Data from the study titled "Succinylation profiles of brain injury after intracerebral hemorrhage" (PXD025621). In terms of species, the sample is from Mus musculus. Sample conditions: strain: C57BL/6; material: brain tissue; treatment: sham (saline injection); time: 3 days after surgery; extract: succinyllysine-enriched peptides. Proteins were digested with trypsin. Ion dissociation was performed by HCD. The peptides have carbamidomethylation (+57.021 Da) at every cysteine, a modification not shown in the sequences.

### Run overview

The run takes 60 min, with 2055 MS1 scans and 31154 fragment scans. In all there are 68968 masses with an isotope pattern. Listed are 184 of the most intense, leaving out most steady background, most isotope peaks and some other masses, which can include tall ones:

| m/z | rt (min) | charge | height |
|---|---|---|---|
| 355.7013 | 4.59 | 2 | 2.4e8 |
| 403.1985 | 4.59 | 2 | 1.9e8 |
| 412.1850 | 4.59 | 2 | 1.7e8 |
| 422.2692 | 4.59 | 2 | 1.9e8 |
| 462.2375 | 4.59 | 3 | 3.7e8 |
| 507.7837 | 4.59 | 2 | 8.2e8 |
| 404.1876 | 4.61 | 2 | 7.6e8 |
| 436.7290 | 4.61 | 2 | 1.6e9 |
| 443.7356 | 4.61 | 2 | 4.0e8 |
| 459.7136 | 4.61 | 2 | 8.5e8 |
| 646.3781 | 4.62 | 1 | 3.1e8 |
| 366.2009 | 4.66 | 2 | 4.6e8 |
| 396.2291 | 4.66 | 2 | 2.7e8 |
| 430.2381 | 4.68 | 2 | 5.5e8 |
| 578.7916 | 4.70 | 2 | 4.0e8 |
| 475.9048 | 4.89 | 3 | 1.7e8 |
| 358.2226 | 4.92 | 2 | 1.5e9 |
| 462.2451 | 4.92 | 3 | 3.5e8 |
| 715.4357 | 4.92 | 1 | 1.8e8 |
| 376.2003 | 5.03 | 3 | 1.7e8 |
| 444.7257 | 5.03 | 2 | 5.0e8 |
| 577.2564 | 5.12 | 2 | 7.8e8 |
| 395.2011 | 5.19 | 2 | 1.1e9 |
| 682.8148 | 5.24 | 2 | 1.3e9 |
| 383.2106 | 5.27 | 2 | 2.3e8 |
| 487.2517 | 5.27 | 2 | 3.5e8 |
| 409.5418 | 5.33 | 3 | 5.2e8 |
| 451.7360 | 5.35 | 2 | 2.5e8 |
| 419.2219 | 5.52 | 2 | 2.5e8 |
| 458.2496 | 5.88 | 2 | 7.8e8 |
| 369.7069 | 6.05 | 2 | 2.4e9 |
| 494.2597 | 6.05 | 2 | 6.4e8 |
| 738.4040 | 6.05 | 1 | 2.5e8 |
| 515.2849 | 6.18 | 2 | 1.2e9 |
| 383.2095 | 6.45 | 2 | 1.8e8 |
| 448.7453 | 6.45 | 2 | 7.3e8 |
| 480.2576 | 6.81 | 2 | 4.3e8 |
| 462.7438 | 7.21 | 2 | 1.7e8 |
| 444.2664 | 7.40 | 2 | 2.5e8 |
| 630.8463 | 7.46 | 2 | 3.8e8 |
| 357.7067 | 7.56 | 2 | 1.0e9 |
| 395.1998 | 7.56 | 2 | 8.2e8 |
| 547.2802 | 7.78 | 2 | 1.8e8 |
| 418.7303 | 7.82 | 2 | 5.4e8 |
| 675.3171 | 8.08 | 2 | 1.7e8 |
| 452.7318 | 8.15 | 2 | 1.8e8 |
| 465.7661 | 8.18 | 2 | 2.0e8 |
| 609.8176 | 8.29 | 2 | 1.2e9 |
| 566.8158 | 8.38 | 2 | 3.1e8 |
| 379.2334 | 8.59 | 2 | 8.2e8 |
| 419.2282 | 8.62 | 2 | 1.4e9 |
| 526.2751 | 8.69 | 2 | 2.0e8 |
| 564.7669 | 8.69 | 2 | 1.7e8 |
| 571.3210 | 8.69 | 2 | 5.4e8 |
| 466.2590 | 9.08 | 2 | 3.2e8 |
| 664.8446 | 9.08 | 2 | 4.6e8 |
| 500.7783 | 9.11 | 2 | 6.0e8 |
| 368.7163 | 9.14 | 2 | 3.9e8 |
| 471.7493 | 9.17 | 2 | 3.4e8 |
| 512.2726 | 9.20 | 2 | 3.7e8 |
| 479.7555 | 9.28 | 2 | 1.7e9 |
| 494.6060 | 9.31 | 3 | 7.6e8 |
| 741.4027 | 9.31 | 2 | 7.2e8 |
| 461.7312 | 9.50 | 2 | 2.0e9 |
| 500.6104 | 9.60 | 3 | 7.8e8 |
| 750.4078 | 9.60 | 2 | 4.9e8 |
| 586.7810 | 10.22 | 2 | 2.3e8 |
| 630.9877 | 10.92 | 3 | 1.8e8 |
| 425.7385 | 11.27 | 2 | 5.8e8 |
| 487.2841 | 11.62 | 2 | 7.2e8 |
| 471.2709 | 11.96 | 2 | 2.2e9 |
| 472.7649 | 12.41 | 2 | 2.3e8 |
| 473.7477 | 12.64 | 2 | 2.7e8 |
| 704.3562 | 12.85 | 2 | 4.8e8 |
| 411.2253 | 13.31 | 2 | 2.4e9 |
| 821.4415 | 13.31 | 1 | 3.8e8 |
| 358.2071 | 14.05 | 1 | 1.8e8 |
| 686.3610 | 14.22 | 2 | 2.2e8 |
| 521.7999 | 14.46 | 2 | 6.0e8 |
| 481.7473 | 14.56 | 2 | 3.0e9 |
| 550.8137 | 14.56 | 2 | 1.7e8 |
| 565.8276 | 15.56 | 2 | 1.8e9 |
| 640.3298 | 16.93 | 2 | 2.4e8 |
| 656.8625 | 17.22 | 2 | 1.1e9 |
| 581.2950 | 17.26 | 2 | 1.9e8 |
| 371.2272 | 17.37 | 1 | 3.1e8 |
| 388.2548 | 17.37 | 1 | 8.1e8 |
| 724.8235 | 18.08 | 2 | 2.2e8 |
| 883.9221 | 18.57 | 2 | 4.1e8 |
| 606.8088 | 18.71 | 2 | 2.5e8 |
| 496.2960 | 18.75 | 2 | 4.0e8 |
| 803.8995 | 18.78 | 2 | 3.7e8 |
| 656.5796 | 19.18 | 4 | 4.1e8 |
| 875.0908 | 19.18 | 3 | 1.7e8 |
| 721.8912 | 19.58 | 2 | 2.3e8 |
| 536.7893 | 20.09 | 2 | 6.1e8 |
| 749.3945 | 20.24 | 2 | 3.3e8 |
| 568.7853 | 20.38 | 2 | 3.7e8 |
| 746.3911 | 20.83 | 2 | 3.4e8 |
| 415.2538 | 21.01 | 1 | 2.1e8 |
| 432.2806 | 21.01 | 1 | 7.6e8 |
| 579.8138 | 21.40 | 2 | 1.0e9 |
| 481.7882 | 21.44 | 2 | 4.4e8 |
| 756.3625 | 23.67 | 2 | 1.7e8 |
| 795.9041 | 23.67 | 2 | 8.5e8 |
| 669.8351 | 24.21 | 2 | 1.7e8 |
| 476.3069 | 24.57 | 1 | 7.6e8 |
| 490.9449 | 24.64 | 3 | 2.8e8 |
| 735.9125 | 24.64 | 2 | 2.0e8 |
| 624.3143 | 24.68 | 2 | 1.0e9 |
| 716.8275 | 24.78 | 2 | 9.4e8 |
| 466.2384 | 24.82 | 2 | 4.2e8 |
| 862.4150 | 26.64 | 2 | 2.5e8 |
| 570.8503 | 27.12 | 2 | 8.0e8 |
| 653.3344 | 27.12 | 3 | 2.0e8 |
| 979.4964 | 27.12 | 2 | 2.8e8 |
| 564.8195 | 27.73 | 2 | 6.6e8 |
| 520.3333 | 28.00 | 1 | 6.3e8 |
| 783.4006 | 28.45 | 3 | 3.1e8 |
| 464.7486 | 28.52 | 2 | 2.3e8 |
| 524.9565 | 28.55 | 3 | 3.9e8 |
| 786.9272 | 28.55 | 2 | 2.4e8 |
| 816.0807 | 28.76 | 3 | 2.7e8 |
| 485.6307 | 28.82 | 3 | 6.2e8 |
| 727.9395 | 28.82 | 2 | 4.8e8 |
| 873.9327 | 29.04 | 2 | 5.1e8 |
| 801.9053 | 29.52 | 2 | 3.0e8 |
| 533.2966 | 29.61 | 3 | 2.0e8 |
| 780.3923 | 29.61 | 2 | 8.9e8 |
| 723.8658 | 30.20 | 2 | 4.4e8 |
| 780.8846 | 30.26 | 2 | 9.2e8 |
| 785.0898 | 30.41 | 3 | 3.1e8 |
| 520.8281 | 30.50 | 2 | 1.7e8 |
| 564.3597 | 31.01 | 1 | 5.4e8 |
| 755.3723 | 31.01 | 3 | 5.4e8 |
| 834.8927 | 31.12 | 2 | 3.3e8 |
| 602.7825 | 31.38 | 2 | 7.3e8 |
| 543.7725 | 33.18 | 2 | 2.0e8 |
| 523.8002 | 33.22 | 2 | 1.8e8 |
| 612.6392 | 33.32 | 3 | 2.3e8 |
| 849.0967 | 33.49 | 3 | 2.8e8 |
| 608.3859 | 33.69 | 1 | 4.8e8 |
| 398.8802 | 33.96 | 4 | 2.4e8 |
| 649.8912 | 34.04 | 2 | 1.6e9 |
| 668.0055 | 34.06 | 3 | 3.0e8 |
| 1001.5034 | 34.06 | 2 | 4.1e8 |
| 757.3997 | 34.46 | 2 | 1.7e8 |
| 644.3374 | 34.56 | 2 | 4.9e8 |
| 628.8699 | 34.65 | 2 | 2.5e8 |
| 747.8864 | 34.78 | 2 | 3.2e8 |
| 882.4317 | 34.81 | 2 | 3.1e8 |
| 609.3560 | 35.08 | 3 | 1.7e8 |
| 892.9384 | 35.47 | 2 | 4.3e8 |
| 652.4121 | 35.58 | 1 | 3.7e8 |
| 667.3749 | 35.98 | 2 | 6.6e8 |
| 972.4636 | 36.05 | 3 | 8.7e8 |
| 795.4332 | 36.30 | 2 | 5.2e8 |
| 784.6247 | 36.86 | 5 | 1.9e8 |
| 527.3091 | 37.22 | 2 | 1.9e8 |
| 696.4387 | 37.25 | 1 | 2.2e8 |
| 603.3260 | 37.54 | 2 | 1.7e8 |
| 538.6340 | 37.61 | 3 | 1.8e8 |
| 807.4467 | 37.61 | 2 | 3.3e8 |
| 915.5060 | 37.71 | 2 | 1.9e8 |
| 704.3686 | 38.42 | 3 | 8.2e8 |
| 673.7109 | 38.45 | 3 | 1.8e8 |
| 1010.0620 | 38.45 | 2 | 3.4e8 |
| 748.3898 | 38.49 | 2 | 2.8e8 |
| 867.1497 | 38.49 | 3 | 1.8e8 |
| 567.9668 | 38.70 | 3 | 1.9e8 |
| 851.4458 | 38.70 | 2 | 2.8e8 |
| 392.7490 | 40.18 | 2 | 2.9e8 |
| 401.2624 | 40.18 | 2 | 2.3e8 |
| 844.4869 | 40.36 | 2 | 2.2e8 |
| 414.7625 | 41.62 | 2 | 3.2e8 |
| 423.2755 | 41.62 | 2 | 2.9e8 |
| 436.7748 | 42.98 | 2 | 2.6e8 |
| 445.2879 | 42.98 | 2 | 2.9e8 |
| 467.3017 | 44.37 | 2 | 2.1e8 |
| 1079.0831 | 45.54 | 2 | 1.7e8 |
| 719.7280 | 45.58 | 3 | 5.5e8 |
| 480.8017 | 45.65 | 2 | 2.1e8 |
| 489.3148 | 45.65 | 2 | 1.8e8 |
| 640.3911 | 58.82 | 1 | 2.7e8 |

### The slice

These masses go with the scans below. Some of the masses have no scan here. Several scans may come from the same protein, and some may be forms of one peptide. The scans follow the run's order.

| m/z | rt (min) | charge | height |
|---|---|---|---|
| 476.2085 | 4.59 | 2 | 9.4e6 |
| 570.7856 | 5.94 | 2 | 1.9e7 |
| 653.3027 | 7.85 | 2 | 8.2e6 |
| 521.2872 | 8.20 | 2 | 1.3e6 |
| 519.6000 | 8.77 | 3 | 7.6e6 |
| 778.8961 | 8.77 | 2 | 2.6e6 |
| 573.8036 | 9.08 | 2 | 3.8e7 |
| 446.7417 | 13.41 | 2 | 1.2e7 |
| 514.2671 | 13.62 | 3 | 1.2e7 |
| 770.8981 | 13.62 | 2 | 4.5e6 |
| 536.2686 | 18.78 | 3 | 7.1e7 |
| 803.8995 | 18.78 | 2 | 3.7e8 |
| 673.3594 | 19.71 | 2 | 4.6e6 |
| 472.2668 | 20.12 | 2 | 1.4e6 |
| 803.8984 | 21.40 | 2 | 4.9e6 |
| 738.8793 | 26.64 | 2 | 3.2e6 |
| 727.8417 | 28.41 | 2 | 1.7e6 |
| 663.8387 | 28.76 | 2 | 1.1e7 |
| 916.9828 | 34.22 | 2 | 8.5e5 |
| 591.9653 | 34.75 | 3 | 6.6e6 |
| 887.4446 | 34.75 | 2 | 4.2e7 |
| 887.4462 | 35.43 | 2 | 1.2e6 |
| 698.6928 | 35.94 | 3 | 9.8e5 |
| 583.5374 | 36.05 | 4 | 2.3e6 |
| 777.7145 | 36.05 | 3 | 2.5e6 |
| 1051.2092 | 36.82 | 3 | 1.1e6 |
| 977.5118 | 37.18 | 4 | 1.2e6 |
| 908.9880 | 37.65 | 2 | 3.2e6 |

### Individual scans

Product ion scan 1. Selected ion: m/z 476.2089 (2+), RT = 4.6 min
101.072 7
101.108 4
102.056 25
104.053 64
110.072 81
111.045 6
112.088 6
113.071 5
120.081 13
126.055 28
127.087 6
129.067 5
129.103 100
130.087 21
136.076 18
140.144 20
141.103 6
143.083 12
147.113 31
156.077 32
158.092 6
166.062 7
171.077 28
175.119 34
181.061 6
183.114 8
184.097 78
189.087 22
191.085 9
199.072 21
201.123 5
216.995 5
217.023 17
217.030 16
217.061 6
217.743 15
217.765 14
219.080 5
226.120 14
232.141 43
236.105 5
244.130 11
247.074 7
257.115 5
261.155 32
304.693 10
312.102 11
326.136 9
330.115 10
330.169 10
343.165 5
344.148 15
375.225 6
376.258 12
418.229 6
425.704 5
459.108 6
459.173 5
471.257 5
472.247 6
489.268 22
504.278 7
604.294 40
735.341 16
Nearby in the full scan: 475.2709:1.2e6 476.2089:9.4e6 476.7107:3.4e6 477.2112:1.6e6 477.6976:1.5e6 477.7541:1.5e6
Rank 1: ESMDK[Succinyl]NK (highly likely)
From: Isocitrate dehydrogenase [NAD] subunit alpha, mitochondrial (Idh3a, Q9D6R2)
Assignments: K immonium at 101.108, a1 at 102.056, M immonium at 104.053, y1-H2O at 129.103, y1-NH3 at 130.087, y1 at 147.113, a2 at 189.087, b2-H2O at 199.072, y2-NH3 at 244.130, y2 at 261.155, b3-H2O at 330.115, y3-H2O at 471.257, y3-NH3 at 472.247, y3 at 489.268, y4 at 604.294, y5 at 735.341

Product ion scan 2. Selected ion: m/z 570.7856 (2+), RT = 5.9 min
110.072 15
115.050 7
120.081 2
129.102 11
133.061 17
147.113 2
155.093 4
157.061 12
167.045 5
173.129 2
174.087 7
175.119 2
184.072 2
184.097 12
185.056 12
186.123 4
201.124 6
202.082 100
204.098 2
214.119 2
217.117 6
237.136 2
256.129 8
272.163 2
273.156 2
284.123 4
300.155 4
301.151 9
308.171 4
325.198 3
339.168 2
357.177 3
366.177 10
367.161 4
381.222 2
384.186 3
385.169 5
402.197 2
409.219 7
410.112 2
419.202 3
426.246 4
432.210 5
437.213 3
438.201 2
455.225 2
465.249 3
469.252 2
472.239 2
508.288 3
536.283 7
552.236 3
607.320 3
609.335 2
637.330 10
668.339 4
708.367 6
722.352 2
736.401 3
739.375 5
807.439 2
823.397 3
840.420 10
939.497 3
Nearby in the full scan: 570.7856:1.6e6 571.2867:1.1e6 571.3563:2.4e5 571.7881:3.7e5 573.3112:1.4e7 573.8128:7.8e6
Rank 1: SNVTAVHK[Succinyl]AN (highly likely)
From: Isocitrate dehydrogenase [NAD] subunit alpha, mitochondrial (Idh3a, Q9D6R2)
Assignments: H immonium at 110.072, y1-H2O at 115.050, y1 at 133.061, internal VT-CO at 173.129, a2 at 174.087, b2-H2O at 184.072, b2-NH3 at 185.056, internal NV-CO at 186.123, internal VT at 201.124, b2 at 202.082, y2 at 204.098, internal NV at 214.119, internal VH at 237.136, internal VTA at 272.163, a3 at 273.156, b3-NH3 at 284.123, internal K[Succinyl]A at 300.155, b3 at 301.151, internal AVH at 308.171, internal HK[Succinyl] at 366.177, b4-H2O at 384.186, b4-NH3 at 385.169, b4 at 402.197, internal TAVH at 409.219, y3 at 432.210, internal HK[Succinyl]A at 437.213, b5-H2O at 455.225, internal VHK[Succinyl] at 465.249, internal AVHK[Succinyl] at 536.283, y4-NH3 at 552.236, y5 at 668.339, y6-NH3 at 722.352, y6 at 739.375, y7-NH3 at 823.397, y7 at 840.420, y8 at 939.497

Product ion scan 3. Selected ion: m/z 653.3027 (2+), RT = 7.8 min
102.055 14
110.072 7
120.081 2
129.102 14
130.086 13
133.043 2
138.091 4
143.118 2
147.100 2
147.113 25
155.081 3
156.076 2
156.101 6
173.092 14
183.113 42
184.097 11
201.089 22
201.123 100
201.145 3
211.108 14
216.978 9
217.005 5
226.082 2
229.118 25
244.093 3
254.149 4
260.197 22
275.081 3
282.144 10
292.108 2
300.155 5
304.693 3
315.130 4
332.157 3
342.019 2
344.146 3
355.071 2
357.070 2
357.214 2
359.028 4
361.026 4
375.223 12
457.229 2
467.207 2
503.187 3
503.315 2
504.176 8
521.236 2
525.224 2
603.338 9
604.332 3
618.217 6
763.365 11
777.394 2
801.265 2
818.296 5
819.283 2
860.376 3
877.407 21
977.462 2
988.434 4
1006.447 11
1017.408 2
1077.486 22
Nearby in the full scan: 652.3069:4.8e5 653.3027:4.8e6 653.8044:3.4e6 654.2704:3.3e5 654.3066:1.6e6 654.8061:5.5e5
Rank 1: EVAENCK[Succinyl]DIK (almost certain)
From: Isocitrate dehydrogenase [NAD] subunit alpha, mitochondrial (Idh3a, Q9D6R2)
Assignments: a1 at 102.055, y1-H2O at 129.102, y1-NH3 at 130.086, C(cam) immonium at 133.043, y1 at 147.113, a2 at 201.123, b2-H2O at 211.108, internal EN-H2O at 226.082, b2 at 229.118, internal EN at 244.093, y2 at 260.197, internal NC at 275.081, b3-H2O at 282.144, b3 at 300.155, internal AEN at 315.130, internal K[Succinyl]D at 344.146, y3-H2O at 357.214, y3 at 375.223, internal K[Succinyl]DI at 457.229, internal CK[Succinyl]D at 504.176, b5-H2O at 525.224, y4 at 603.338, internal NCK[Succinyl]D at 618.217, y5 at 763.365, y6-NH3 at 860.376, y6 at 877.407, y7-H2O at 988.434, y7 at 1006.447, y8 at 1077.486

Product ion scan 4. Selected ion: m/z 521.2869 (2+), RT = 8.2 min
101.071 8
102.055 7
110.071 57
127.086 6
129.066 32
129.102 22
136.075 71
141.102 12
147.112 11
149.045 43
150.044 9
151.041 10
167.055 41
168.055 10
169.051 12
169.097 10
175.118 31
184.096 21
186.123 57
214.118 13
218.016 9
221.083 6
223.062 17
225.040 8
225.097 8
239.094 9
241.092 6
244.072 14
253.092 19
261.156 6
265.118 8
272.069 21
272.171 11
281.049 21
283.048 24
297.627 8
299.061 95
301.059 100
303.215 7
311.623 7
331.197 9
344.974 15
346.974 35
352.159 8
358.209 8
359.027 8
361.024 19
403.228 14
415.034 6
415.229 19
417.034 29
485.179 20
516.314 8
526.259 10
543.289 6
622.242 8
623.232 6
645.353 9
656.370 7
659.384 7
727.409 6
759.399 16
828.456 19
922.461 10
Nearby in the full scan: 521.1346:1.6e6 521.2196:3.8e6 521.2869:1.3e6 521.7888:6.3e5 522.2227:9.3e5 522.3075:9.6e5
Rank 1: NVTAIQGPGGK (highly likely)
From: Isocitrate dehydrogenase [NAD] subunit alpha, mitochondrial (Idh3a, Q9D6R2)
Assignments: Q immonium at 101.071, y1-H2O at 129.102, y1 at 147.112, a2 at 186.123, b2 at 214.118, y3 at 261.156, y4 at 358.209, y5 at 415.229, y6-NH3 at 526.259, y6 at 543.289, y7 at 656.370, y8 at 727.409, y9 at 828.456

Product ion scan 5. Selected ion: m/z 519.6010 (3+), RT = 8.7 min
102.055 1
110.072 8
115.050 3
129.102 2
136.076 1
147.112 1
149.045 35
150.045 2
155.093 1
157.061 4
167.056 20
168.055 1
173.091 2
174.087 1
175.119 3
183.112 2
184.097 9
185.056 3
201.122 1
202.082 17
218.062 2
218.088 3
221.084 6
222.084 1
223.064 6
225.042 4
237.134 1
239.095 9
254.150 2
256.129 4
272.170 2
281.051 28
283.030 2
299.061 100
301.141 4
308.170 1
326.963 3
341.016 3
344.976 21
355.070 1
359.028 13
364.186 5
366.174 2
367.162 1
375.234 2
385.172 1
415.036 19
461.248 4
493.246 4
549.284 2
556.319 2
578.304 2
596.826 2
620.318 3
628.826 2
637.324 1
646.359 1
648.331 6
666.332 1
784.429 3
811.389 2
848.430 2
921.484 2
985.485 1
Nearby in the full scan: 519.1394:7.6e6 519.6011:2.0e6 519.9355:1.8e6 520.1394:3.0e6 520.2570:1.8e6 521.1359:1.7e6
Relative to scan 2, this peptide measures about 416.22 Da heavier. Shared peaks include scan 2's b2. Shifted by that mass: scan 2's y1 to 549.284 (y4 here), y2 to 620.318 (y5 here), y3 to 848.430 (y6 here).
Rank 1: SNVTAVHK[Succinyl]ANIM[Oxidation]R (highly likely)
From: Isocitrate dehydrogenase [NAD] subunit alpha, mitochondrial (Idh3a, Q9D6R2)
Assignments: H immonium at 110.072, a2 at 174.087, y1 at 175.119, b2-NH3 at 185.056, b2 at 202.082, b4-NH3 at 385.172, y7-CH4SO 2+ at 461.248, y7 2+ at 493.246, y4 at 549.284, y5-CH4SO at 556.319, y9 2+ at 578.304, y10-CH4SO 2+ at 596.826, y5 at 620.318, y10 2+ at 628.826, y6-CH4SO at 784.429, y6 at 848.430, y7-CH4SO at 921.484, y7 at 985.485

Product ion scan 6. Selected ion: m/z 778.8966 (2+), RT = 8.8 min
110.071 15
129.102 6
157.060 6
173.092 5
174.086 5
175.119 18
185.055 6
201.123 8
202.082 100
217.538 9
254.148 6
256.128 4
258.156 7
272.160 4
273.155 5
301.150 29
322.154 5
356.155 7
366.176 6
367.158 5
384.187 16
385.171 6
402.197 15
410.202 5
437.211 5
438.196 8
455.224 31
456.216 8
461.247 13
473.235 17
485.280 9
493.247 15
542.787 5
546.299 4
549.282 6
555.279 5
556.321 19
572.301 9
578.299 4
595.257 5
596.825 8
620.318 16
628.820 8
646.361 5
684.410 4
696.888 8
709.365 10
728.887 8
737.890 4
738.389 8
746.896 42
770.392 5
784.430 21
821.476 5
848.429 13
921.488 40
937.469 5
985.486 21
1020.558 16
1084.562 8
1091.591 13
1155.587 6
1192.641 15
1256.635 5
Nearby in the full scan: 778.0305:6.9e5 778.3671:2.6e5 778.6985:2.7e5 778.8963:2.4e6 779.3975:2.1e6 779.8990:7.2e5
The same neutral mass as scan 5, at another charge and at about the same time. The peaks in common include scan 5's y1, y4, y5, y6, y7, y7 2+, y9 2+ and y10 2+.
Rank 1: SNVTAVHK[Succinyl]ANIM[Oxidation]R (almost certain)
From: Isocitrate dehydrogenase [NAD] subunit alpha, mitochondrial (Idh3a, Q9D6R2)
Assignments: H immonium at 110.071, internal TA at 173.092, a2 at 174.086, y1 at 175.119, b2-NH3 at 185.055, internal VT at 201.123, b2 at 202.082, internal VTA-H2O at 254.148, y2-CH4SO at 258.156, internal VTA at 272.160, a3 at 273.155, b3 at 301.150, y2 at 322.154, internal HK[Succinyl] at 366.176, b4-H2O at 384.187, b4-NH3 at 385.171, b4 at 402.197, internal HK[Succinyl]A at 437.211, b5-H2O at 455.224, y7-CH4SO 2+ at 461.247, b5 at 473.235, y4-CH4SO at 485.280, y7 2+ at 493.247, y8 2+ at 542.787, y9-CH4SO 2+ at 546.299, y4 at 549.282, b6-NH3 at 555.279, y5-CH4SO at 556.321, b6 at 572.301, y9 2+ at 578.299, y10-CH4SO 2+ at 596.825, y5 at 620.318, y10 2+ at 628.820, b7 at 709.365, prec-CH4SO 2+ at 746.896, y6-CH4SO at 784.430, y6 at 848.429, y7-CH4SO at 921.488, b8 at 937.469, y7 at 985.486, y8-CH4SO at 1020.558, y8 at 1084.562, y9-CH4SO at 1091.591, y9 at 1155.587, y10-CH4SO at 1192.641, y10 at 1256.635

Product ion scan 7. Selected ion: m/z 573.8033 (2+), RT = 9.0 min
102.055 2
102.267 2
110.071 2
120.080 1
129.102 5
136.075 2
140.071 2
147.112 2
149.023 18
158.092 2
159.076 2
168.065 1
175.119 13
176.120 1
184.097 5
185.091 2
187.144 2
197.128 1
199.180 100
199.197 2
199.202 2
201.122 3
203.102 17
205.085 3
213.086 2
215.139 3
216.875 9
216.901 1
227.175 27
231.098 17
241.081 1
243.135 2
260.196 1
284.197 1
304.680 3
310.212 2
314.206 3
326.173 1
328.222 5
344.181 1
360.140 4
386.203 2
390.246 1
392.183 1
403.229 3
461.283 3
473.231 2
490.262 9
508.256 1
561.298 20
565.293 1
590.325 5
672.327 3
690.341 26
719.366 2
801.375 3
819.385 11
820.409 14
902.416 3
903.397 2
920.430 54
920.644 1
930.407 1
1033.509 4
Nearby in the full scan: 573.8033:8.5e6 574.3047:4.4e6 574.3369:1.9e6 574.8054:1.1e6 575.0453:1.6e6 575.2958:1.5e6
Rank 1: LITEEASK[Succinyl]R (almost certain)
From: Isocitrate dehydrogenase [NAD] subunit alpha, mitochondrial (Idh3a, Q9D6R2)
Assignments: E immonium at 102.055, y1-NH3 at 158.092, internal AS at 159.076, y1 at 175.119, y1 isotope at 176.120, internal IT-CO at 187.144, internal IT-H2O at 197.128, a2 at 199.180, internal TE-CO at 203.102, internal TE-H2O at 213.086, internal IT at 215.139, b2 at 227.175, internal TE at 231.098, b3-H2O at 310.212, internal ITE-H2O at 326.173, b3 at 328.222, internal ITE at 344.181, internal TEE at 360.140, y2-NH3 at 386.203, y2 at 403.229, y3-NH3 at 473.231, y3 at 490.262, y8-H2O 2+ at 508.256, y4 at 561.298, prec-NH3 2+ at 565.293, y5-H2O at 672.327, y5 at 690.341, y6-H2O at 801.375, y6 at 819.385, y7-H2O at 902.416, y7-NH3 at 903.397, y7 at 920.430, y8 at 1033.509

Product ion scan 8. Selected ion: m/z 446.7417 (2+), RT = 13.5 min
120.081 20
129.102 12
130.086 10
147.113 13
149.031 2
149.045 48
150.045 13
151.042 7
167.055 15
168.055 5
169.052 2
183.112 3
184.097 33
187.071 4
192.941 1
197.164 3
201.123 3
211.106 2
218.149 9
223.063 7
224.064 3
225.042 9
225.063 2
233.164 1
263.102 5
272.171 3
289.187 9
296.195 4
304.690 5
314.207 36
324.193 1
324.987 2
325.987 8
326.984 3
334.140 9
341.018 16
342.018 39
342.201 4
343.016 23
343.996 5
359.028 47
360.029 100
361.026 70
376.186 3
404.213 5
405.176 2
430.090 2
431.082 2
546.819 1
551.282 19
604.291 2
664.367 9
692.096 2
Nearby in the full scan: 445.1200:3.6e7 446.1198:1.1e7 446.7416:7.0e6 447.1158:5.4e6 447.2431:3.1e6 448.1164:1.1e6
Rank 1: K[Succinyl]IFDAAK (more likely than not)
From: Isocitrate dehydrogenase [NAD] subunit alpha, mitochondrial (Idh3a, Q9D6R2), if the peptide is right
Assignments: F immonium at 120.081, y1-H2O at 129.102, y1-NH3 at 130.086, y1 at 147.113, a1 at 201.123, y2 at 218.149, y3 at 289.187, a2 at 314.207, b2-H2O at 324.193, internal FDA at 334.140, b2 at 342.201, internal IFD at 376.186, y4 at 404.213, internal FDAA at 405.176, y5 at 551.282, b4 at 604.291, y6 at 664.367

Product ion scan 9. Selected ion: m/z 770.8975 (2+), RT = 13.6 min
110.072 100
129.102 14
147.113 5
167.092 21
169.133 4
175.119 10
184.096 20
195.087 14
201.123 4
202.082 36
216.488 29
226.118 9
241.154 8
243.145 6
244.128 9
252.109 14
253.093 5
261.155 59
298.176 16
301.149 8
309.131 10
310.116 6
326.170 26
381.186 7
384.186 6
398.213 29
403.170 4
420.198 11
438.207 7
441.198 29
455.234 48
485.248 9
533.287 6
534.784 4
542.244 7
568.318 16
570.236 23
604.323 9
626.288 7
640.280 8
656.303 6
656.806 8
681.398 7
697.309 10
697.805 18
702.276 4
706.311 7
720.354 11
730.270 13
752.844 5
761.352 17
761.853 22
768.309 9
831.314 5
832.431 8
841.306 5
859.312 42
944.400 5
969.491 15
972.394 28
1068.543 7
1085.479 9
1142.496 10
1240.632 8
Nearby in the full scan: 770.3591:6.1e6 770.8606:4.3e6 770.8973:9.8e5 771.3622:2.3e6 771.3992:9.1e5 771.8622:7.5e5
Against scan 6, this peptide measures about 16.00 Da lighter. The peaks in common include that scan's b2, b3 and y1. Moved by the same mass, divided by the ion's charge: that scan's y4 to 533.287, y5 to 604.323, y6 to 832.431, y7 to 969.491, y7 2+ to 485.248.
Rank 1: SNVTAVHK[Succinyl]ANIMR (almost certain)
From: Isocitrate dehydrogenase [NAD] subunit alpha, mitochondrial (Idh3a, Q9D6R2)
Assignments: H immonium at 110.072, y1 at 175.119, b2 at 202.082, b3 at 301.149, b4-H2O at 384.186, y7 2+ at 485.248, y4 at 533.287, y8 2+ at 534.784, y5 at 604.323, y6 at 832.431, y7 at 969.491, y10 at 1240.632

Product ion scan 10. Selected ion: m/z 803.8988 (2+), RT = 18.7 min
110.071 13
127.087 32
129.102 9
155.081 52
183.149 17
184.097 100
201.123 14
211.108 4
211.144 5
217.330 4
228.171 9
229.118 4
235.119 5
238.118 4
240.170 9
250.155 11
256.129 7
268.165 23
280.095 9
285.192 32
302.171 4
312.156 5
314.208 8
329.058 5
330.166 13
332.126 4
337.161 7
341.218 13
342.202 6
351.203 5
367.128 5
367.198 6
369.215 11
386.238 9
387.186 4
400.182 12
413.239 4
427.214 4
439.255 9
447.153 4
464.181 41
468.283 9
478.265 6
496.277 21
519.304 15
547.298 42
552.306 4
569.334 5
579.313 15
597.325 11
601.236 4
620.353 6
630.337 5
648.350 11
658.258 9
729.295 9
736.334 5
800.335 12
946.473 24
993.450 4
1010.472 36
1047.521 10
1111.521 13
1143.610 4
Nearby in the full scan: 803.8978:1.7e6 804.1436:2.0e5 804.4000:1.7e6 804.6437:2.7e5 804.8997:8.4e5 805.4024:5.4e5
Rank 1: GPLK[Succinyl]TPIAAGHPSM[Oxidation]N (highly likely)
From: Isocitrate dehydrogenase [NAD] subunit alpha, mitochondrial (Idh3a, Q9D6R2)
Assignments: H immonium at 110.071, a2 at 127.087, b2 at 155.081, internal PL-CO at 183.149, internal PL at 211.144, internal HP at 235.119, a3 at 240.170, b3-H2O at 250.155, b3 at 268.165, y2 at 280.095, internal K[Succinyl]T-CO at 302.171, internal K[Succinyl]T-H2O at 312.156, internal LK[Succinyl]-CO at 314.208, internal K[Succinyl]T at 330.166, internal PSM[Oxidation] at 332.126, internal AAGH at 337.161, internal LK[Succinyl] at 342.202, y3 at 367.128, y4-CH4SO at 400.182, internal PLK[Succinyl] at 439.255, y4-NH3 at 447.153, y4 at 464.181, a4 at 468.283, b4-H2O at 478.265, b4 at 496.277, internal PIAAGH at 547.298, b5-H2O at 579.313, b5 at 597.325, y5 at 601.236, y6 at 658.258, y7 at 729.295, y8-CH4SO at 736.334, y8 at 800.335, y10-CH4SO at 946.473, y10-NH3 at 993.450, y10 at 1010.472, y11-CH4SO at 1047.521, y11 at 1111.521, b11 at 1143.610

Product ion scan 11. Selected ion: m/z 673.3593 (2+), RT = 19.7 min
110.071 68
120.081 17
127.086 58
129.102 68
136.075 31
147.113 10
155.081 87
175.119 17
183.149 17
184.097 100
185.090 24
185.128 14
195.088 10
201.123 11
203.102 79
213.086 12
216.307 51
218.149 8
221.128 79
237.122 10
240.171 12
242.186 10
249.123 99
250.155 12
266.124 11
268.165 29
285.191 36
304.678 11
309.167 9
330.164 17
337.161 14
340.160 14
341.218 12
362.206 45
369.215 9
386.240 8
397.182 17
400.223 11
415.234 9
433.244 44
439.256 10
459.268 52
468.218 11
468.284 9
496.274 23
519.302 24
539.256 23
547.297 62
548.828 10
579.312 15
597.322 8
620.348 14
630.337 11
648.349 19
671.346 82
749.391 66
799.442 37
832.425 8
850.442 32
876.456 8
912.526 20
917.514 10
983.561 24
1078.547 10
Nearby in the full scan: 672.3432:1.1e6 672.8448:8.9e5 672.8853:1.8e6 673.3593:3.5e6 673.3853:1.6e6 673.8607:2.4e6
Compared with scan 10, this peptide measures about 261.08 Da lighter. Recurring here: that scan's b2, b3, b4 and b5. Shifted by that mass: scan 10's y4 to 203.102 (y2 here), y5 to 340.160 (y3 here), y6 to 397.182 (y4 here), y7 to 468.218 (y5 here), y8 to 539.256 (y6 here).
Rank 1: GPLK[Succinyl]TPIAAGHPS (highly likely)
From: Isocitrate dehydrogenase [NAD] subunit alpha, mitochondrial (Idh3a, Q9D6R2)
Assignments: H immonium at 110.071, a2 at 127.086, b2 at 155.081, y2-H2O at 185.090, y2 at 203.102, a3 at 240.171, b3-H2O at 250.155, internal AGH at 266.124, b3 at 268.165, internal AAGH at 337.161, y3 at 340.160, y4 at 397.182, internal PLK[Succinyl] at 439.256, y5 at 468.218, b4 at 496.274, y6 at 539.256, internal PIAAGH at 547.297, b5-H2O at 579.312, b5 at 597.322, y8 at 749.391, y9-H2O at 832.425, y9 at 850.442, y10 at 1078.547

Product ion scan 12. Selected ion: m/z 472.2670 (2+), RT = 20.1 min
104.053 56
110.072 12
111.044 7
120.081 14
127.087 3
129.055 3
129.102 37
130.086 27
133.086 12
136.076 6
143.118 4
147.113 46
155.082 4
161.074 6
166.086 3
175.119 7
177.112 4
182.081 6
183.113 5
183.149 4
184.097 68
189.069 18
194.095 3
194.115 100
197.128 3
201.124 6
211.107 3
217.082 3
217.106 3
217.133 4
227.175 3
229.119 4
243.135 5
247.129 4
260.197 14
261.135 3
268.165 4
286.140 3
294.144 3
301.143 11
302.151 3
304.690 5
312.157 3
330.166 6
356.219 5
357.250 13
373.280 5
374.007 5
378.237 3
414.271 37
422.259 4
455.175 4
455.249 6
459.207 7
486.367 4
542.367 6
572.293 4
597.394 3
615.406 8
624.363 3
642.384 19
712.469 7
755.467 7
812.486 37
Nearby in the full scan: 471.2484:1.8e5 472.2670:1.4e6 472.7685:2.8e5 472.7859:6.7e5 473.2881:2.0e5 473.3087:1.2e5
Rank 1: MGLK[Succinyl]GPLK (almost certain)
From: Isocitrate dehydrogenase [NAD] subunit alpha, mitochondrial (Idh3a, Q9D6R2)
Assignments: M immonium at 104.053, y1-H2O at 129.102, y1-NH3 at 130.086, y1 at 147.113, a2 at 161.074, b2 at 189.069, y2 at 260.197, internal GPL at 268.165, b5 2+ at 294.144, b3 at 302.151, y3 at 357.250, y6 2+ at 378.237, y4 at 414.271, y5 at 642.384, y6 at 755.467, y7 at 812.486

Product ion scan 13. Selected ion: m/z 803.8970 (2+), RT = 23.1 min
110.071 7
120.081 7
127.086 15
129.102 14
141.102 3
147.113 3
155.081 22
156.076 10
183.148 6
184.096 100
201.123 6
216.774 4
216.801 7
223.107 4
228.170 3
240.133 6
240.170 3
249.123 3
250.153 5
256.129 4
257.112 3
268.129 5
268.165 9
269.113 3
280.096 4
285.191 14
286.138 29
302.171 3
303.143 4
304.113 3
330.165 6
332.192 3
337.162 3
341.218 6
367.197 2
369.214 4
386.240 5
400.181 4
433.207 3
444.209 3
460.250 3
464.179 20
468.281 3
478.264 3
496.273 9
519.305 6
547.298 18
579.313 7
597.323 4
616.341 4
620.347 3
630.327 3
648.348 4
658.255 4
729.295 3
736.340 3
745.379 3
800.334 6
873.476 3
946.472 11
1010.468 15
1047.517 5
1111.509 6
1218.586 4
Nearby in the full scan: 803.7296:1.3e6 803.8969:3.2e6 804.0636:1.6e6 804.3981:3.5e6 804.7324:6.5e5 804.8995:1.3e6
The same precursor as scan 10, but 4 min later. Shared peaks include that scan's b5, y2, y4, y6, y7, y8, y10 and y11.
Rank 1: GPLK[Succinyl]TPIAAGHPSM[Oxidation]N (highly likely)
From: Isocitrate dehydrogenase [NAD] subunit alpha, mitochondrial (Idh3a, Q9D6R2)
Assignments: H immonium at 110.071, a2 at 127.086, b2 at 155.081, a3 at 240.170, b3-H2O at 250.153, b3 at 268.165, y2 at 280.096, internal AAGH at 337.162, y4-CH4SO at 400.181, y4 at 464.179, a4 at 468.281, b4-H2O at 478.264, b4 at 496.273, internal PIAAGH at 547.298, b5-H2O at 579.313, b5 at 597.323, y6 at 658.255, y7 at 729.295, y8 at 800.334, y10-CH4SO at 946.472, y10 at 1010.468, y11-CH4SO at 1047.517, y11 at 1111.509

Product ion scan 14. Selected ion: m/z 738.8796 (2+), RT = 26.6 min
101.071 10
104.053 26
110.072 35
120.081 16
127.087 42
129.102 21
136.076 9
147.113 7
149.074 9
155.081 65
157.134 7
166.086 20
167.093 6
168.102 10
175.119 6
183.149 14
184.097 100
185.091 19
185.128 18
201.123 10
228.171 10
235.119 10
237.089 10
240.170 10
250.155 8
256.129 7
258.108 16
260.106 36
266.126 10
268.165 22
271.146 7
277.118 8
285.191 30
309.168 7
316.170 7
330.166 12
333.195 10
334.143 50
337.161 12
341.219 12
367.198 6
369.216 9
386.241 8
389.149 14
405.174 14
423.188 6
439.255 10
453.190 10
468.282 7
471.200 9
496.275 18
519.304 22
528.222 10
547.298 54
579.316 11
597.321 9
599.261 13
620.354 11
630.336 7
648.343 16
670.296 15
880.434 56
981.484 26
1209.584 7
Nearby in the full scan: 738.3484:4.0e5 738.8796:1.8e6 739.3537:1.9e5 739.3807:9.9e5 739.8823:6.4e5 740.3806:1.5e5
Against scan 11, the neutral mass is about 131.04 Da heavier. Recurring here: scan 11's b2, b3, b4 and b5. Shifted by that mass: scan 11's y2 to 334.143 (y3 here), y3 to 471.200 (y4 here), y4 to 528.222 (y5 here), y5 to 599.261 (y6 here), y6 to 670.296 (y7 here).
Rank 1: GPLK[Succinyl]TPIAAGHPSM (highly likely)
From: Isocitrate dehydrogenase [NAD] subunit alpha, mitochondrial (Idh3a, Q9D6R2)
Assignments: M immonium at 104.053, H immonium at 110.072, a2 at 127.087, b2 at 155.081, internal IA-CO at 157.134, internal PS at 185.091, internal IA at 185.128, internal HP at 235.119, y2 at 237.089, a3 at 240.170, b3-H2O at 250.155, internal AGH at 266.126, b3 at 268.165, internal K[Succinyl]T at 330.166, y3 at 334.143, internal AAGH at 337.161, internal PLK[Succinyl] at 439.255, y4-H2O at 453.190, a4 at 468.282, y4 at 471.200, b4 at 496.275, y5 at 528.222, internal PIAAGH at 547.298, b5-H2O at 579.316, b5 at 597.321, y6 at 599.261, y7 at 670.296, y9 at 880.434, y10 at 981.484, y11 at 1209.584

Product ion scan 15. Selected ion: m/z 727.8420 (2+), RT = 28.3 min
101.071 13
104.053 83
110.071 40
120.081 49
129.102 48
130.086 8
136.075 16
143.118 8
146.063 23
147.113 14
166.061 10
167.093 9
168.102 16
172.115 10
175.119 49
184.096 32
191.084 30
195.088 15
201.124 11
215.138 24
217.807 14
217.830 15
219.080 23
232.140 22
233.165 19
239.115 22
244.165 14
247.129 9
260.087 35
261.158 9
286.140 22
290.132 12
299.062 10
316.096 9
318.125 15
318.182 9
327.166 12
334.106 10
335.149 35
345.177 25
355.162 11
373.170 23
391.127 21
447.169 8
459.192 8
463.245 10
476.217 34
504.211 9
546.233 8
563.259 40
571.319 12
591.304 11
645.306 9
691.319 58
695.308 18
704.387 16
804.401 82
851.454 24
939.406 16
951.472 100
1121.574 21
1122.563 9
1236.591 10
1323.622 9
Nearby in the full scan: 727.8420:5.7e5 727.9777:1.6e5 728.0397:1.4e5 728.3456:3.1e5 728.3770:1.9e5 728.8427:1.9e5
Rank 1: MSDGLFLQK[Succinyl]CR (almost certain)
From: Isocitrate dehydrogenase [NAD] subunit alpha, mitochondrial (Idh3a, Q9D6R2)
Assignments: Q immonium at 101.071, M immonium at 104.053, F immonium at 120.081, y1 at 175.119, a2 at 191.084, b2 at 219.080, internal LF-CO at 233.165, internal SDG at 260.087, internal LF at 261.158, internal DGL at 286.140, b3-H2O at 316.096, y2-NH3 at 318.125, internal GLF at 318.182, b3 at 334.106, y2 at 335.149, internal SDGL at 373.170, b4 at 391.127, a5 at 476.217, b5 at 504.211, y3-NH3 at 546.233, y3 at 563.259, y4 at 691.319, y5 at 804.401, y6 at 951.472, y8 at 1121.574, y9 at 1236.591, y10 at 1323.622

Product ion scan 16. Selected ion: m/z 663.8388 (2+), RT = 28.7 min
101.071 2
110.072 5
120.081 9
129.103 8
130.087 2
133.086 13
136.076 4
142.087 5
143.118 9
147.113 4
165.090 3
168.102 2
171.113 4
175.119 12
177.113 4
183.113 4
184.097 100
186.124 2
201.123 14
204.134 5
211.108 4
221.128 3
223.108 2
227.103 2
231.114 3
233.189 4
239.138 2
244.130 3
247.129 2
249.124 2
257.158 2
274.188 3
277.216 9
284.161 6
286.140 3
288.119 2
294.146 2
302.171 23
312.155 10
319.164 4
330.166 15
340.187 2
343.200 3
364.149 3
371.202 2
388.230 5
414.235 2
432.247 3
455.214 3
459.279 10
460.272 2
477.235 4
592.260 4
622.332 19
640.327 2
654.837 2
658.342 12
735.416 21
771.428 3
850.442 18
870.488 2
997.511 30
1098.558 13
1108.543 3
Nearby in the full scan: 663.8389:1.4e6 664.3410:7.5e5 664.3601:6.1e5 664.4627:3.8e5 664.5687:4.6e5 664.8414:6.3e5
Rank 1: K[Succinyl]TFDLYANVR (highly likely)
From: Isocitrate dehydrogenase [NAD] subunit alpha, mitochondrial (Idh3a, Q9D6R2)
Assignments: F immonium at 120.081, Y immonium at 136.076, y1 at 175.119, a1 at 201.123, internal TF-CO at 221.128, internal TF-H2O at 231.114, internal TF at 249.124, y2-NH3 at 257.158, y2 at 274.188, a2 at 302.171, b2-H2O at 312.155, b2 at 330.166, internal TFD at 364.149, y3-NH3 at 371.202, y3 at 388.230, b3 at 477.235, b4 at 592.260, y5 at 622.332, prec-H2O 2+ at 654.837, y6 at 735.416, y7 at 850.442, y8 at 997.511, y9 at 1098.558

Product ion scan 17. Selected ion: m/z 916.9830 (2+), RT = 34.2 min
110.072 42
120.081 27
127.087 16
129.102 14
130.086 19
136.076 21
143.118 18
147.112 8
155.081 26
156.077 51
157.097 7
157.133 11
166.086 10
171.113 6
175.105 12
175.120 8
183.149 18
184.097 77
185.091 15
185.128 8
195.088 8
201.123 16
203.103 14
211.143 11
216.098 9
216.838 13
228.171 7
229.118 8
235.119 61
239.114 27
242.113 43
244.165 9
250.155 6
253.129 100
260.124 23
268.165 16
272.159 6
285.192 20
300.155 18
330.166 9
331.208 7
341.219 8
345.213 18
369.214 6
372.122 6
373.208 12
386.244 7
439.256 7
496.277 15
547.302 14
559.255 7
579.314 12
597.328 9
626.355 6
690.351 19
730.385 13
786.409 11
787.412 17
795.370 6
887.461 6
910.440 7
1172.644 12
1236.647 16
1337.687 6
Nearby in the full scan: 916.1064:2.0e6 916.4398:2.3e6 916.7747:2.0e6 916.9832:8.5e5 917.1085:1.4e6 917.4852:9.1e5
Rank 1: GPLK[Succinyl]TPIAAGHPSM[Oxidation]NLL (about even)
From: Isocitrate dehydrogenase [NAD] subunit alpha, mitochondrial (Idh3a, Q9D6R2), if the peptide is right
Assignments: H immonium at 110.072, a2 at 127.087, b2 at 155.081, b3-H2O at 250.155, b3 at 268.165, y3-H2O at 341.219, b4 at 496.277, b5-H2O at 579.314, b5 at 597.328, y6-CH4SO at 626.355, y6 at 690.351, y12-CH4SO at 1172.644, y12 at 1236.647, y13 at 1337.687

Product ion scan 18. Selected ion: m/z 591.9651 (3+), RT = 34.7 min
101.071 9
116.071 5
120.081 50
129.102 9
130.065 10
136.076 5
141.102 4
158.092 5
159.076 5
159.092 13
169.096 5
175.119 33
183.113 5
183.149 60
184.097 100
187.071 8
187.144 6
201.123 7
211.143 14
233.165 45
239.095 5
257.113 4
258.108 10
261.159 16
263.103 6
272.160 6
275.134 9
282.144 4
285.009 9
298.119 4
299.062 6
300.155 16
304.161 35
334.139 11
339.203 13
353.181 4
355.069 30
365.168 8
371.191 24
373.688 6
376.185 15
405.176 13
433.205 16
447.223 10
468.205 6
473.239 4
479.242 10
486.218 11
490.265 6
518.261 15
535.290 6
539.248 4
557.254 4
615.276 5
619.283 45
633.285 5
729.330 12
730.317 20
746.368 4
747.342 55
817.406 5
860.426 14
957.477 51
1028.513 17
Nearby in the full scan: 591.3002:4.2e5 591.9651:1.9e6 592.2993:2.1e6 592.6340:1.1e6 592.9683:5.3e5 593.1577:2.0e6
Rank 1: IFDAAK[Succinyl]APIQWEER (almost certain)
From: Isocitrate dehydrogenase [NAD] subunit alpha, mitochondrial (Idh3a, Q9D6R2)
Assignments: Q immonium at 101.071, F immonium at 120.081, internal AP-CO at 141.102, y1-NH3 at 158.092, internal DA-CO at 159.076, W immonium at 159.092, internal AP at 169.096, y1 at 175.119, internal PI-CO at 183.149, internal DA at 187.071, internal PI at 211.143, a2 at 233.165, internal DAA at 258.108, b2 at 261.159, internal FD at 263.103, internal AK[Succinyl]-CO at 272.160, internal AK[Succinyl] at 300.155, y2 at 304.161, internal FDA at 334.139, internal PIQ at 339.203, y5-H2O 2+ at 365.168, internal AAK[Succinyl] at 371.191, b6 2+ at 373.688, b3 at 376.185, internal FDAA at 405.176, y3 at 433.205, b4 at 447.223, y7 2+ at 479.242, internal DAAK[Succinyl] at 486.218, a5 at 490.265, b5 at 518.261, y4 at 619.283, y5-H2O at 729.330, y5-NH3 at 730.317, b6 at 746.368, y5 at 747.342, b7 at 817.406, y6 at 860.426, y7 at 957.477, y8 at 1028.513

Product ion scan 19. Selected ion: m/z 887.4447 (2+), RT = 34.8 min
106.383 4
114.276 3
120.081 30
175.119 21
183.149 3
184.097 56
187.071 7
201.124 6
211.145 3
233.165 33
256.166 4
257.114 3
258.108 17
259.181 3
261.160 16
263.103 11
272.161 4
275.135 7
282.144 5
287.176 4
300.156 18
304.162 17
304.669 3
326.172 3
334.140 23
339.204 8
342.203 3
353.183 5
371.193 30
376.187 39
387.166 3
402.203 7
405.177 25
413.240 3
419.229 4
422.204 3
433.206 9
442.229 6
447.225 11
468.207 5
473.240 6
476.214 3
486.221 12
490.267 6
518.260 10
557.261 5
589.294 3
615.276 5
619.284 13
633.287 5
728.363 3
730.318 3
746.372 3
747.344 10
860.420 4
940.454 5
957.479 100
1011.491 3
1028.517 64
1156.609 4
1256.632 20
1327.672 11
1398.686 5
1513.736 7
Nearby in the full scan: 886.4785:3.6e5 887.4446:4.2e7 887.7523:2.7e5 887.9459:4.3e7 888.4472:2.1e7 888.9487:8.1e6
Same neutral mass as scan 18, in a different charge state and at about the same time. Shared peaks include scan 18's y1, y2, y3, y4, y5, y6, y7 and y8.
Rank 1: IFDAAK[Succinyl]APIQWEER (almost certain)
From: Isocitrate dehydrogenase [NAD] subunit alpha, mitochondrial (Idh3a, Q9D6R2)
Assignments: F immonium at 120.081, y1 at 175.119, internal PI-CO at 183.149, internal DA at 187.071, internal PI at 211.145, a2 at 233.165, internal DAA at 258.108, b2 at 261.160, internal FD at 263.103, internal AK[Succinyl]-CO at 272.161, internal AK[Succinyl] at 300.156, y2 at 304.162, internal FDA at 334.140, internal PIQ at 339.204, internal AAK[Succinyl] at 371.193, b3 at 376.187, internal FDAA at 405.177, a4 at 419.229, y3 at 433.206, internal AAK[Succinyl]A at 442.229, b4 at 447.225, internal DAAK[Succinyl] at 486.221, a5 at 490.267, b5 at 518.260, y4 at 619.284, b6-H2O at 728.363, y5-NH3 at 730.318, b6 at 746.372, y5 at 747.344, y6 at 860.420, y7-NH3 at 940.454, y7 at 957.479, y8-NH3 at 1011.491, y8 at 1028.517, y9 at 1256.632, y10 at 1327.672, y12 at 1513.736

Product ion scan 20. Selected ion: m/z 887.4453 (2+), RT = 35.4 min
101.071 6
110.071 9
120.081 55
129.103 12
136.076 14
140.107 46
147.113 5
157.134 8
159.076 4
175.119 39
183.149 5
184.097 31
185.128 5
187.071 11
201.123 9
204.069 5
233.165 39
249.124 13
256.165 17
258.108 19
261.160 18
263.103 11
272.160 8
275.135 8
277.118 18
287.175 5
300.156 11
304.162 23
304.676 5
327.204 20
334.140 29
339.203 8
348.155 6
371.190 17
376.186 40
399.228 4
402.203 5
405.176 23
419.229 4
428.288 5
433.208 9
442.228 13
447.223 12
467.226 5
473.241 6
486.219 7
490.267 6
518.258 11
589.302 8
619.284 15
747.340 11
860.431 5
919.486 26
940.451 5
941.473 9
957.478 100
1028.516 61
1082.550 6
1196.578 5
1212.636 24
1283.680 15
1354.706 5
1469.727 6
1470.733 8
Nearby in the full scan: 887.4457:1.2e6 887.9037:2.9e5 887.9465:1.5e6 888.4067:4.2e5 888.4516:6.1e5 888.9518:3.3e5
The same precursor as scan 19. The peaks in common include scan 19's y1, y2, y3, y4, y5, y6, y7 and y8.
Rank 1: IFDAAK[Succinyl]APIQWEER (almost certain)
From: Isocitrate dehydrogenase [NAD] subunit alpha, mitochondrial (Idh3a, Q9D6R2)
Assignments: Q immonium at 101.071, F immonium at 120.081, internal DA-CO at 159.076, y1 at 175.119, internal DA at 187.071, a2 at 233.165, internal DAA at 258.108, b2 at 261.160, internal FD at 263.103, internal AK[Succinyl]-CO at 272.160, internal AK[Succinyl] at 300.156, y2 at 304.162, internal FDA at 334.140, internal PIQ at 339.203, internal AAK[Succinyl] at 371.190, b3 at 376.186, internal FDAA at 405.176, a4 at 419.229, y3 at 433.208, internal AAK[Succinyl]A at 442.228, b4 at 447.223, internal DAAK[Succinyl] at 486.219, a5 at 490.267, b5 at 518.258, y4 at 619.284, y5 at 747.340, y6 at 860.431, y7-NH3 at 940.451, y7 at 957.478, y8 at 1028.516, b12 at 1470.733

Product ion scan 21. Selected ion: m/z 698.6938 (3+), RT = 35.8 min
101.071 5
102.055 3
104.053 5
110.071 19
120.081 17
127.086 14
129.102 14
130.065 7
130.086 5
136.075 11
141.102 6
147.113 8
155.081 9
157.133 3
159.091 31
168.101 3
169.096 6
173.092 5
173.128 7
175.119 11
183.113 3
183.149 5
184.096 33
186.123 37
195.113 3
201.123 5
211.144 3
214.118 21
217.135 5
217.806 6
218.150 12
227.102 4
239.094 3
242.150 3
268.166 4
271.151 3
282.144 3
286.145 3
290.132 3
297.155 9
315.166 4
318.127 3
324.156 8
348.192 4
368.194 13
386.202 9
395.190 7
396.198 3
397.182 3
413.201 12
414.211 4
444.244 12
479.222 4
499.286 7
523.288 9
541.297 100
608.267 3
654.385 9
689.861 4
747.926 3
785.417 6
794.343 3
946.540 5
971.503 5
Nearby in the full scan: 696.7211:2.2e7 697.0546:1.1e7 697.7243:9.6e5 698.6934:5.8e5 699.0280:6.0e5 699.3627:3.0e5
Rank 1: NVTAIQGPGGK[Succinyl]WMIPPEAK (almost certain)
From: Isocitrate dehydrogenase [NAD] subunit alpha, mitochondrial (Idh3a, Q9D6R2)
Assignments: Q immonium at 101.071, E immonium at 102.055, M immonium at 104.053, internal GP-CO at 127.086, y1-H2O at 129.102, y1-NH3 at 130.086, y1 at 147.113, internal GP at 155.081, W immonium at 159.091, internal TA at 173.092, internal IP-CO at 183.149, a2 at 186.123, internal PP at 195.113, y2-NH3 at 201.123, internal IP at 211.144, b2 at 214.118, y2 at 218.150, internal PE at 227.102, internal IQ at 242.150, y5 2+ at 271.151, internal WM-CO at 290.132, b3-H2O at 297.155, b3 at 315.166, internal WM at 318.127, internal PPE at 324.156, b4-H2O at 368.194, b4 at 386.202, internal PPEA at 395.190, y4 at 444.244, b5 at 499.286, y5-H2O at 523.288, y5 at 541.297, y6 at 654.385, y7 at 785.417, y8 at 971.503

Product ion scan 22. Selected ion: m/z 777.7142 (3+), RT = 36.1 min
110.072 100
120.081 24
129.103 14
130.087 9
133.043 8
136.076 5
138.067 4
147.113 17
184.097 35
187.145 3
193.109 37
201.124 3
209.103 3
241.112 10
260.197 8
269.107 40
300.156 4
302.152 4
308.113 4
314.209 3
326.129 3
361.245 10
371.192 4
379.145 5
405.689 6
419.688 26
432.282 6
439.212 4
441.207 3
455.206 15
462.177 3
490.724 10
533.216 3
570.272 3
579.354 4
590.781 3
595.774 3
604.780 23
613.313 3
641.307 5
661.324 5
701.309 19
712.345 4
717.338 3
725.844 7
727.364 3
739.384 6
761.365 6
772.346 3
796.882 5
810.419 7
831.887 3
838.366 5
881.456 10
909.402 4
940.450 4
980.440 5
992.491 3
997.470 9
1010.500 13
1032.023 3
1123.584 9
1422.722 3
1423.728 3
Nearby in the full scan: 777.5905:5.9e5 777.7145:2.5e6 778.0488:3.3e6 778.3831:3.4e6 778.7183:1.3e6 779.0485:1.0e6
Rank 1: HMGLFDHAAK[Succinyl]IEAACFATIK (almost certain)
From: Isocitrate dehydrogenase [NAD] subunit alpha, mitochondrial (Idh3a, Q9D6R2)
Assignments: H immonium at 110.072, F immonium at 120.081, y1-H2O at 129.103, y1-NH3 at 130.087, C(cam) immonium at 133.043, y1 at 147.113, internal HA at 209.103, a2 at 241.112, y2 at 260.197, b2 at 269.107, internal AK[Succinyl] at 300.156, internal MGL at 302.152, b3 at 326.129, y3 at 361.245, internal AAK[Succinyl] at 371.192, internal ACF at 379.145, b7 2+ at 419.688, y4 at 432.282, b4 at 439.212, b8 2+ at 455.206, b9 2+ at 490.724, y5 at 579.354, b10-H2O 2+ at 595.774, b10 2+ at 604.780, b11 2+ at 661.324, b6 at 701.309, b12-NH3 2+ at 717.338, b12 2+ at 725.844, y6 at 739.384, b13 2+ at 761.365, b14 2+ at 796.882, y7 at 810.419, b7 at 838.366, y8 at 881.456, b8 at 909.402, b9 at 980.440, y9-H2O at 992.491, y9 at 1010.500, y18 2+ at 1032.023, y10 at 1123.584, y12 at 1422.722, y12 isotope at 1423.728

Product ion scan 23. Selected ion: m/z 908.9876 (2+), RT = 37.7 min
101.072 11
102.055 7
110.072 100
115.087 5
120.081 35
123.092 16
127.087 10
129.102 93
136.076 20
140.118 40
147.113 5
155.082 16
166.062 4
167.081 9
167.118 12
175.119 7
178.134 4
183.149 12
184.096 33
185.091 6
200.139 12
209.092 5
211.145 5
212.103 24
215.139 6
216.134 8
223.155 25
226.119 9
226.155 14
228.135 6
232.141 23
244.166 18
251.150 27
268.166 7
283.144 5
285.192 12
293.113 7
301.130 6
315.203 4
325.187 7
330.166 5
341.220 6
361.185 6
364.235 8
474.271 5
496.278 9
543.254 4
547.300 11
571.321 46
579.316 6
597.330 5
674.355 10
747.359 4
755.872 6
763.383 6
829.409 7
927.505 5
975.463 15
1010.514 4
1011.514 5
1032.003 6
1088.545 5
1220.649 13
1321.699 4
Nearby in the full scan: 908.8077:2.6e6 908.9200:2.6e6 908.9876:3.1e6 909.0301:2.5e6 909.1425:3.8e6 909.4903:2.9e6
Rank 1: GPLK[Succinyl]TPIAAGHPSMNLL (about even)
From: Isocitrate dehydrogenase [NAD] subunit alpha, mitochondrial (Idh3a, Q9D6R2), if the peptide is right
Assignments: H immonium at 110.072, a2 at 127.087, b2 at 155.082, b3 at 268.166, y3-H2O at 341.220, b4 at 496.278, internal PIAAGH at 547.300, b5-H2O at 579.316, b5 at 597.330, y6 at 674.355, y10 at 1010.514, y10 isotope at 1011.514, y12 at 1220.649, y13 at 1321.699

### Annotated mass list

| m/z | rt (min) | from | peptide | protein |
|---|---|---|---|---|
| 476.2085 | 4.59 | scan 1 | ESMDK[Succinyl]NK | Idh3a |
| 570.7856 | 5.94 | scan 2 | SNVTAVHK[Succinyl]AN | Idh3a |
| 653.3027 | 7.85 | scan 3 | EVAENCK[Succinyl]DIK | Idh3a |
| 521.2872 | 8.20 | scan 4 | NVTAIQGPGGK | Idh3a |
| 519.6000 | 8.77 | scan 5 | SNVTAVHK[Succinyl]ANIM[Oxidation]R | Idh3a |
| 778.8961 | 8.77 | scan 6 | SNVTAVHK[Succinyl]ANIM[Oxidation]R | Idh3a |
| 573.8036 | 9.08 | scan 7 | LITEEASK[Succinyl]R | Idh3a |
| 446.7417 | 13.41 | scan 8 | K[Succinyl]IFDAAK (uncertain) | Idh3a, if the peptide is right |
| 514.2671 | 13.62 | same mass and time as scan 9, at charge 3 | SNVTAVHK[Succinyl]ANIMR | Idh3a |
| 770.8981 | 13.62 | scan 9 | SNVTAVHK[Succinyl]ANIMR | Idh3a |
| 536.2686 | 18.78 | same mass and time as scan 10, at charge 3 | GPLK[Succinyl]TPIAAGHPSM[Oxidation]N | Idh3a |
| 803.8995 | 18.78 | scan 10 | GPLK[Succinyl]TPIAAGHPSM[Oxidation]N | Idh3a |
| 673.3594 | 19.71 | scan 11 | GPLK[Succinyl]TPIAAGHPS | Idh3a |
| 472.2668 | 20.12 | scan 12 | MGLK[Succinyl]GPLK | Idh3a |
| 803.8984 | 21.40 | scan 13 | GPLK[Succinyl]TPIAAGHPSM[Oxidation]N | Idh3a |
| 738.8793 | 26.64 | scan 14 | GPLK[Succinyl]TPIAAGHPSM | Idh3a |
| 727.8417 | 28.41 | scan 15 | MSDGLFLQK[Succinyl]CR | Idh3a |
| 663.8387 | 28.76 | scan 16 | K[Succinyl]TFDLYANVR | Idh3a |
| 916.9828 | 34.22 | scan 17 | GPLK[Succinyl]TPIAAGHPSM[Oxidation]NLL (only a guess) | Idh3a, if the peptide is right |
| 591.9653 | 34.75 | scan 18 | IFDAAK[Succinyl]APIQWEER | Idh3a |
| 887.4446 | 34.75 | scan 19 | IFDAAK[Succinyl]APIQWEER | Idh3a |
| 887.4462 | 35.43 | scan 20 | IFDAAK[Succinyl]APIQWEER | Idh3a |
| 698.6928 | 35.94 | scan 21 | NVTAIQGPGGK[Succinyl]WMIPPEAK | Idh3a |
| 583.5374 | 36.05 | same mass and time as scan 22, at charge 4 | HMGLFDHAAK[Succinyl]IEAACFATIK | Idh3a |
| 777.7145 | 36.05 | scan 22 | HMGLFDHAAK[Succinyl]IEAACFATIK | Idh3a |
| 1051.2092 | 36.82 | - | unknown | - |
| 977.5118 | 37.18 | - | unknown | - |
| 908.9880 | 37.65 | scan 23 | GPLK[Succinyl]TPIAAGHPSMNLL (only a guess) | Idh3a, if the peptide is right |

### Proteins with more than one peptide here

- Scans 1, 2, 3, 4, 5, 6, 7, 9, 10, 11, 12, 13, 14, 15, 16, 18, 19, 20, 21 and 22: 15 peptides of Isocitrate dehydrogenase [NAD] subunit alpha, mitochondrial (Idh3a, Q9D6R2). These scans cover residues 53-111, 116-125, 170-178, 193-226 and 317-336 of its 366 residues. Scans 8, 17 and 23 may belong here too.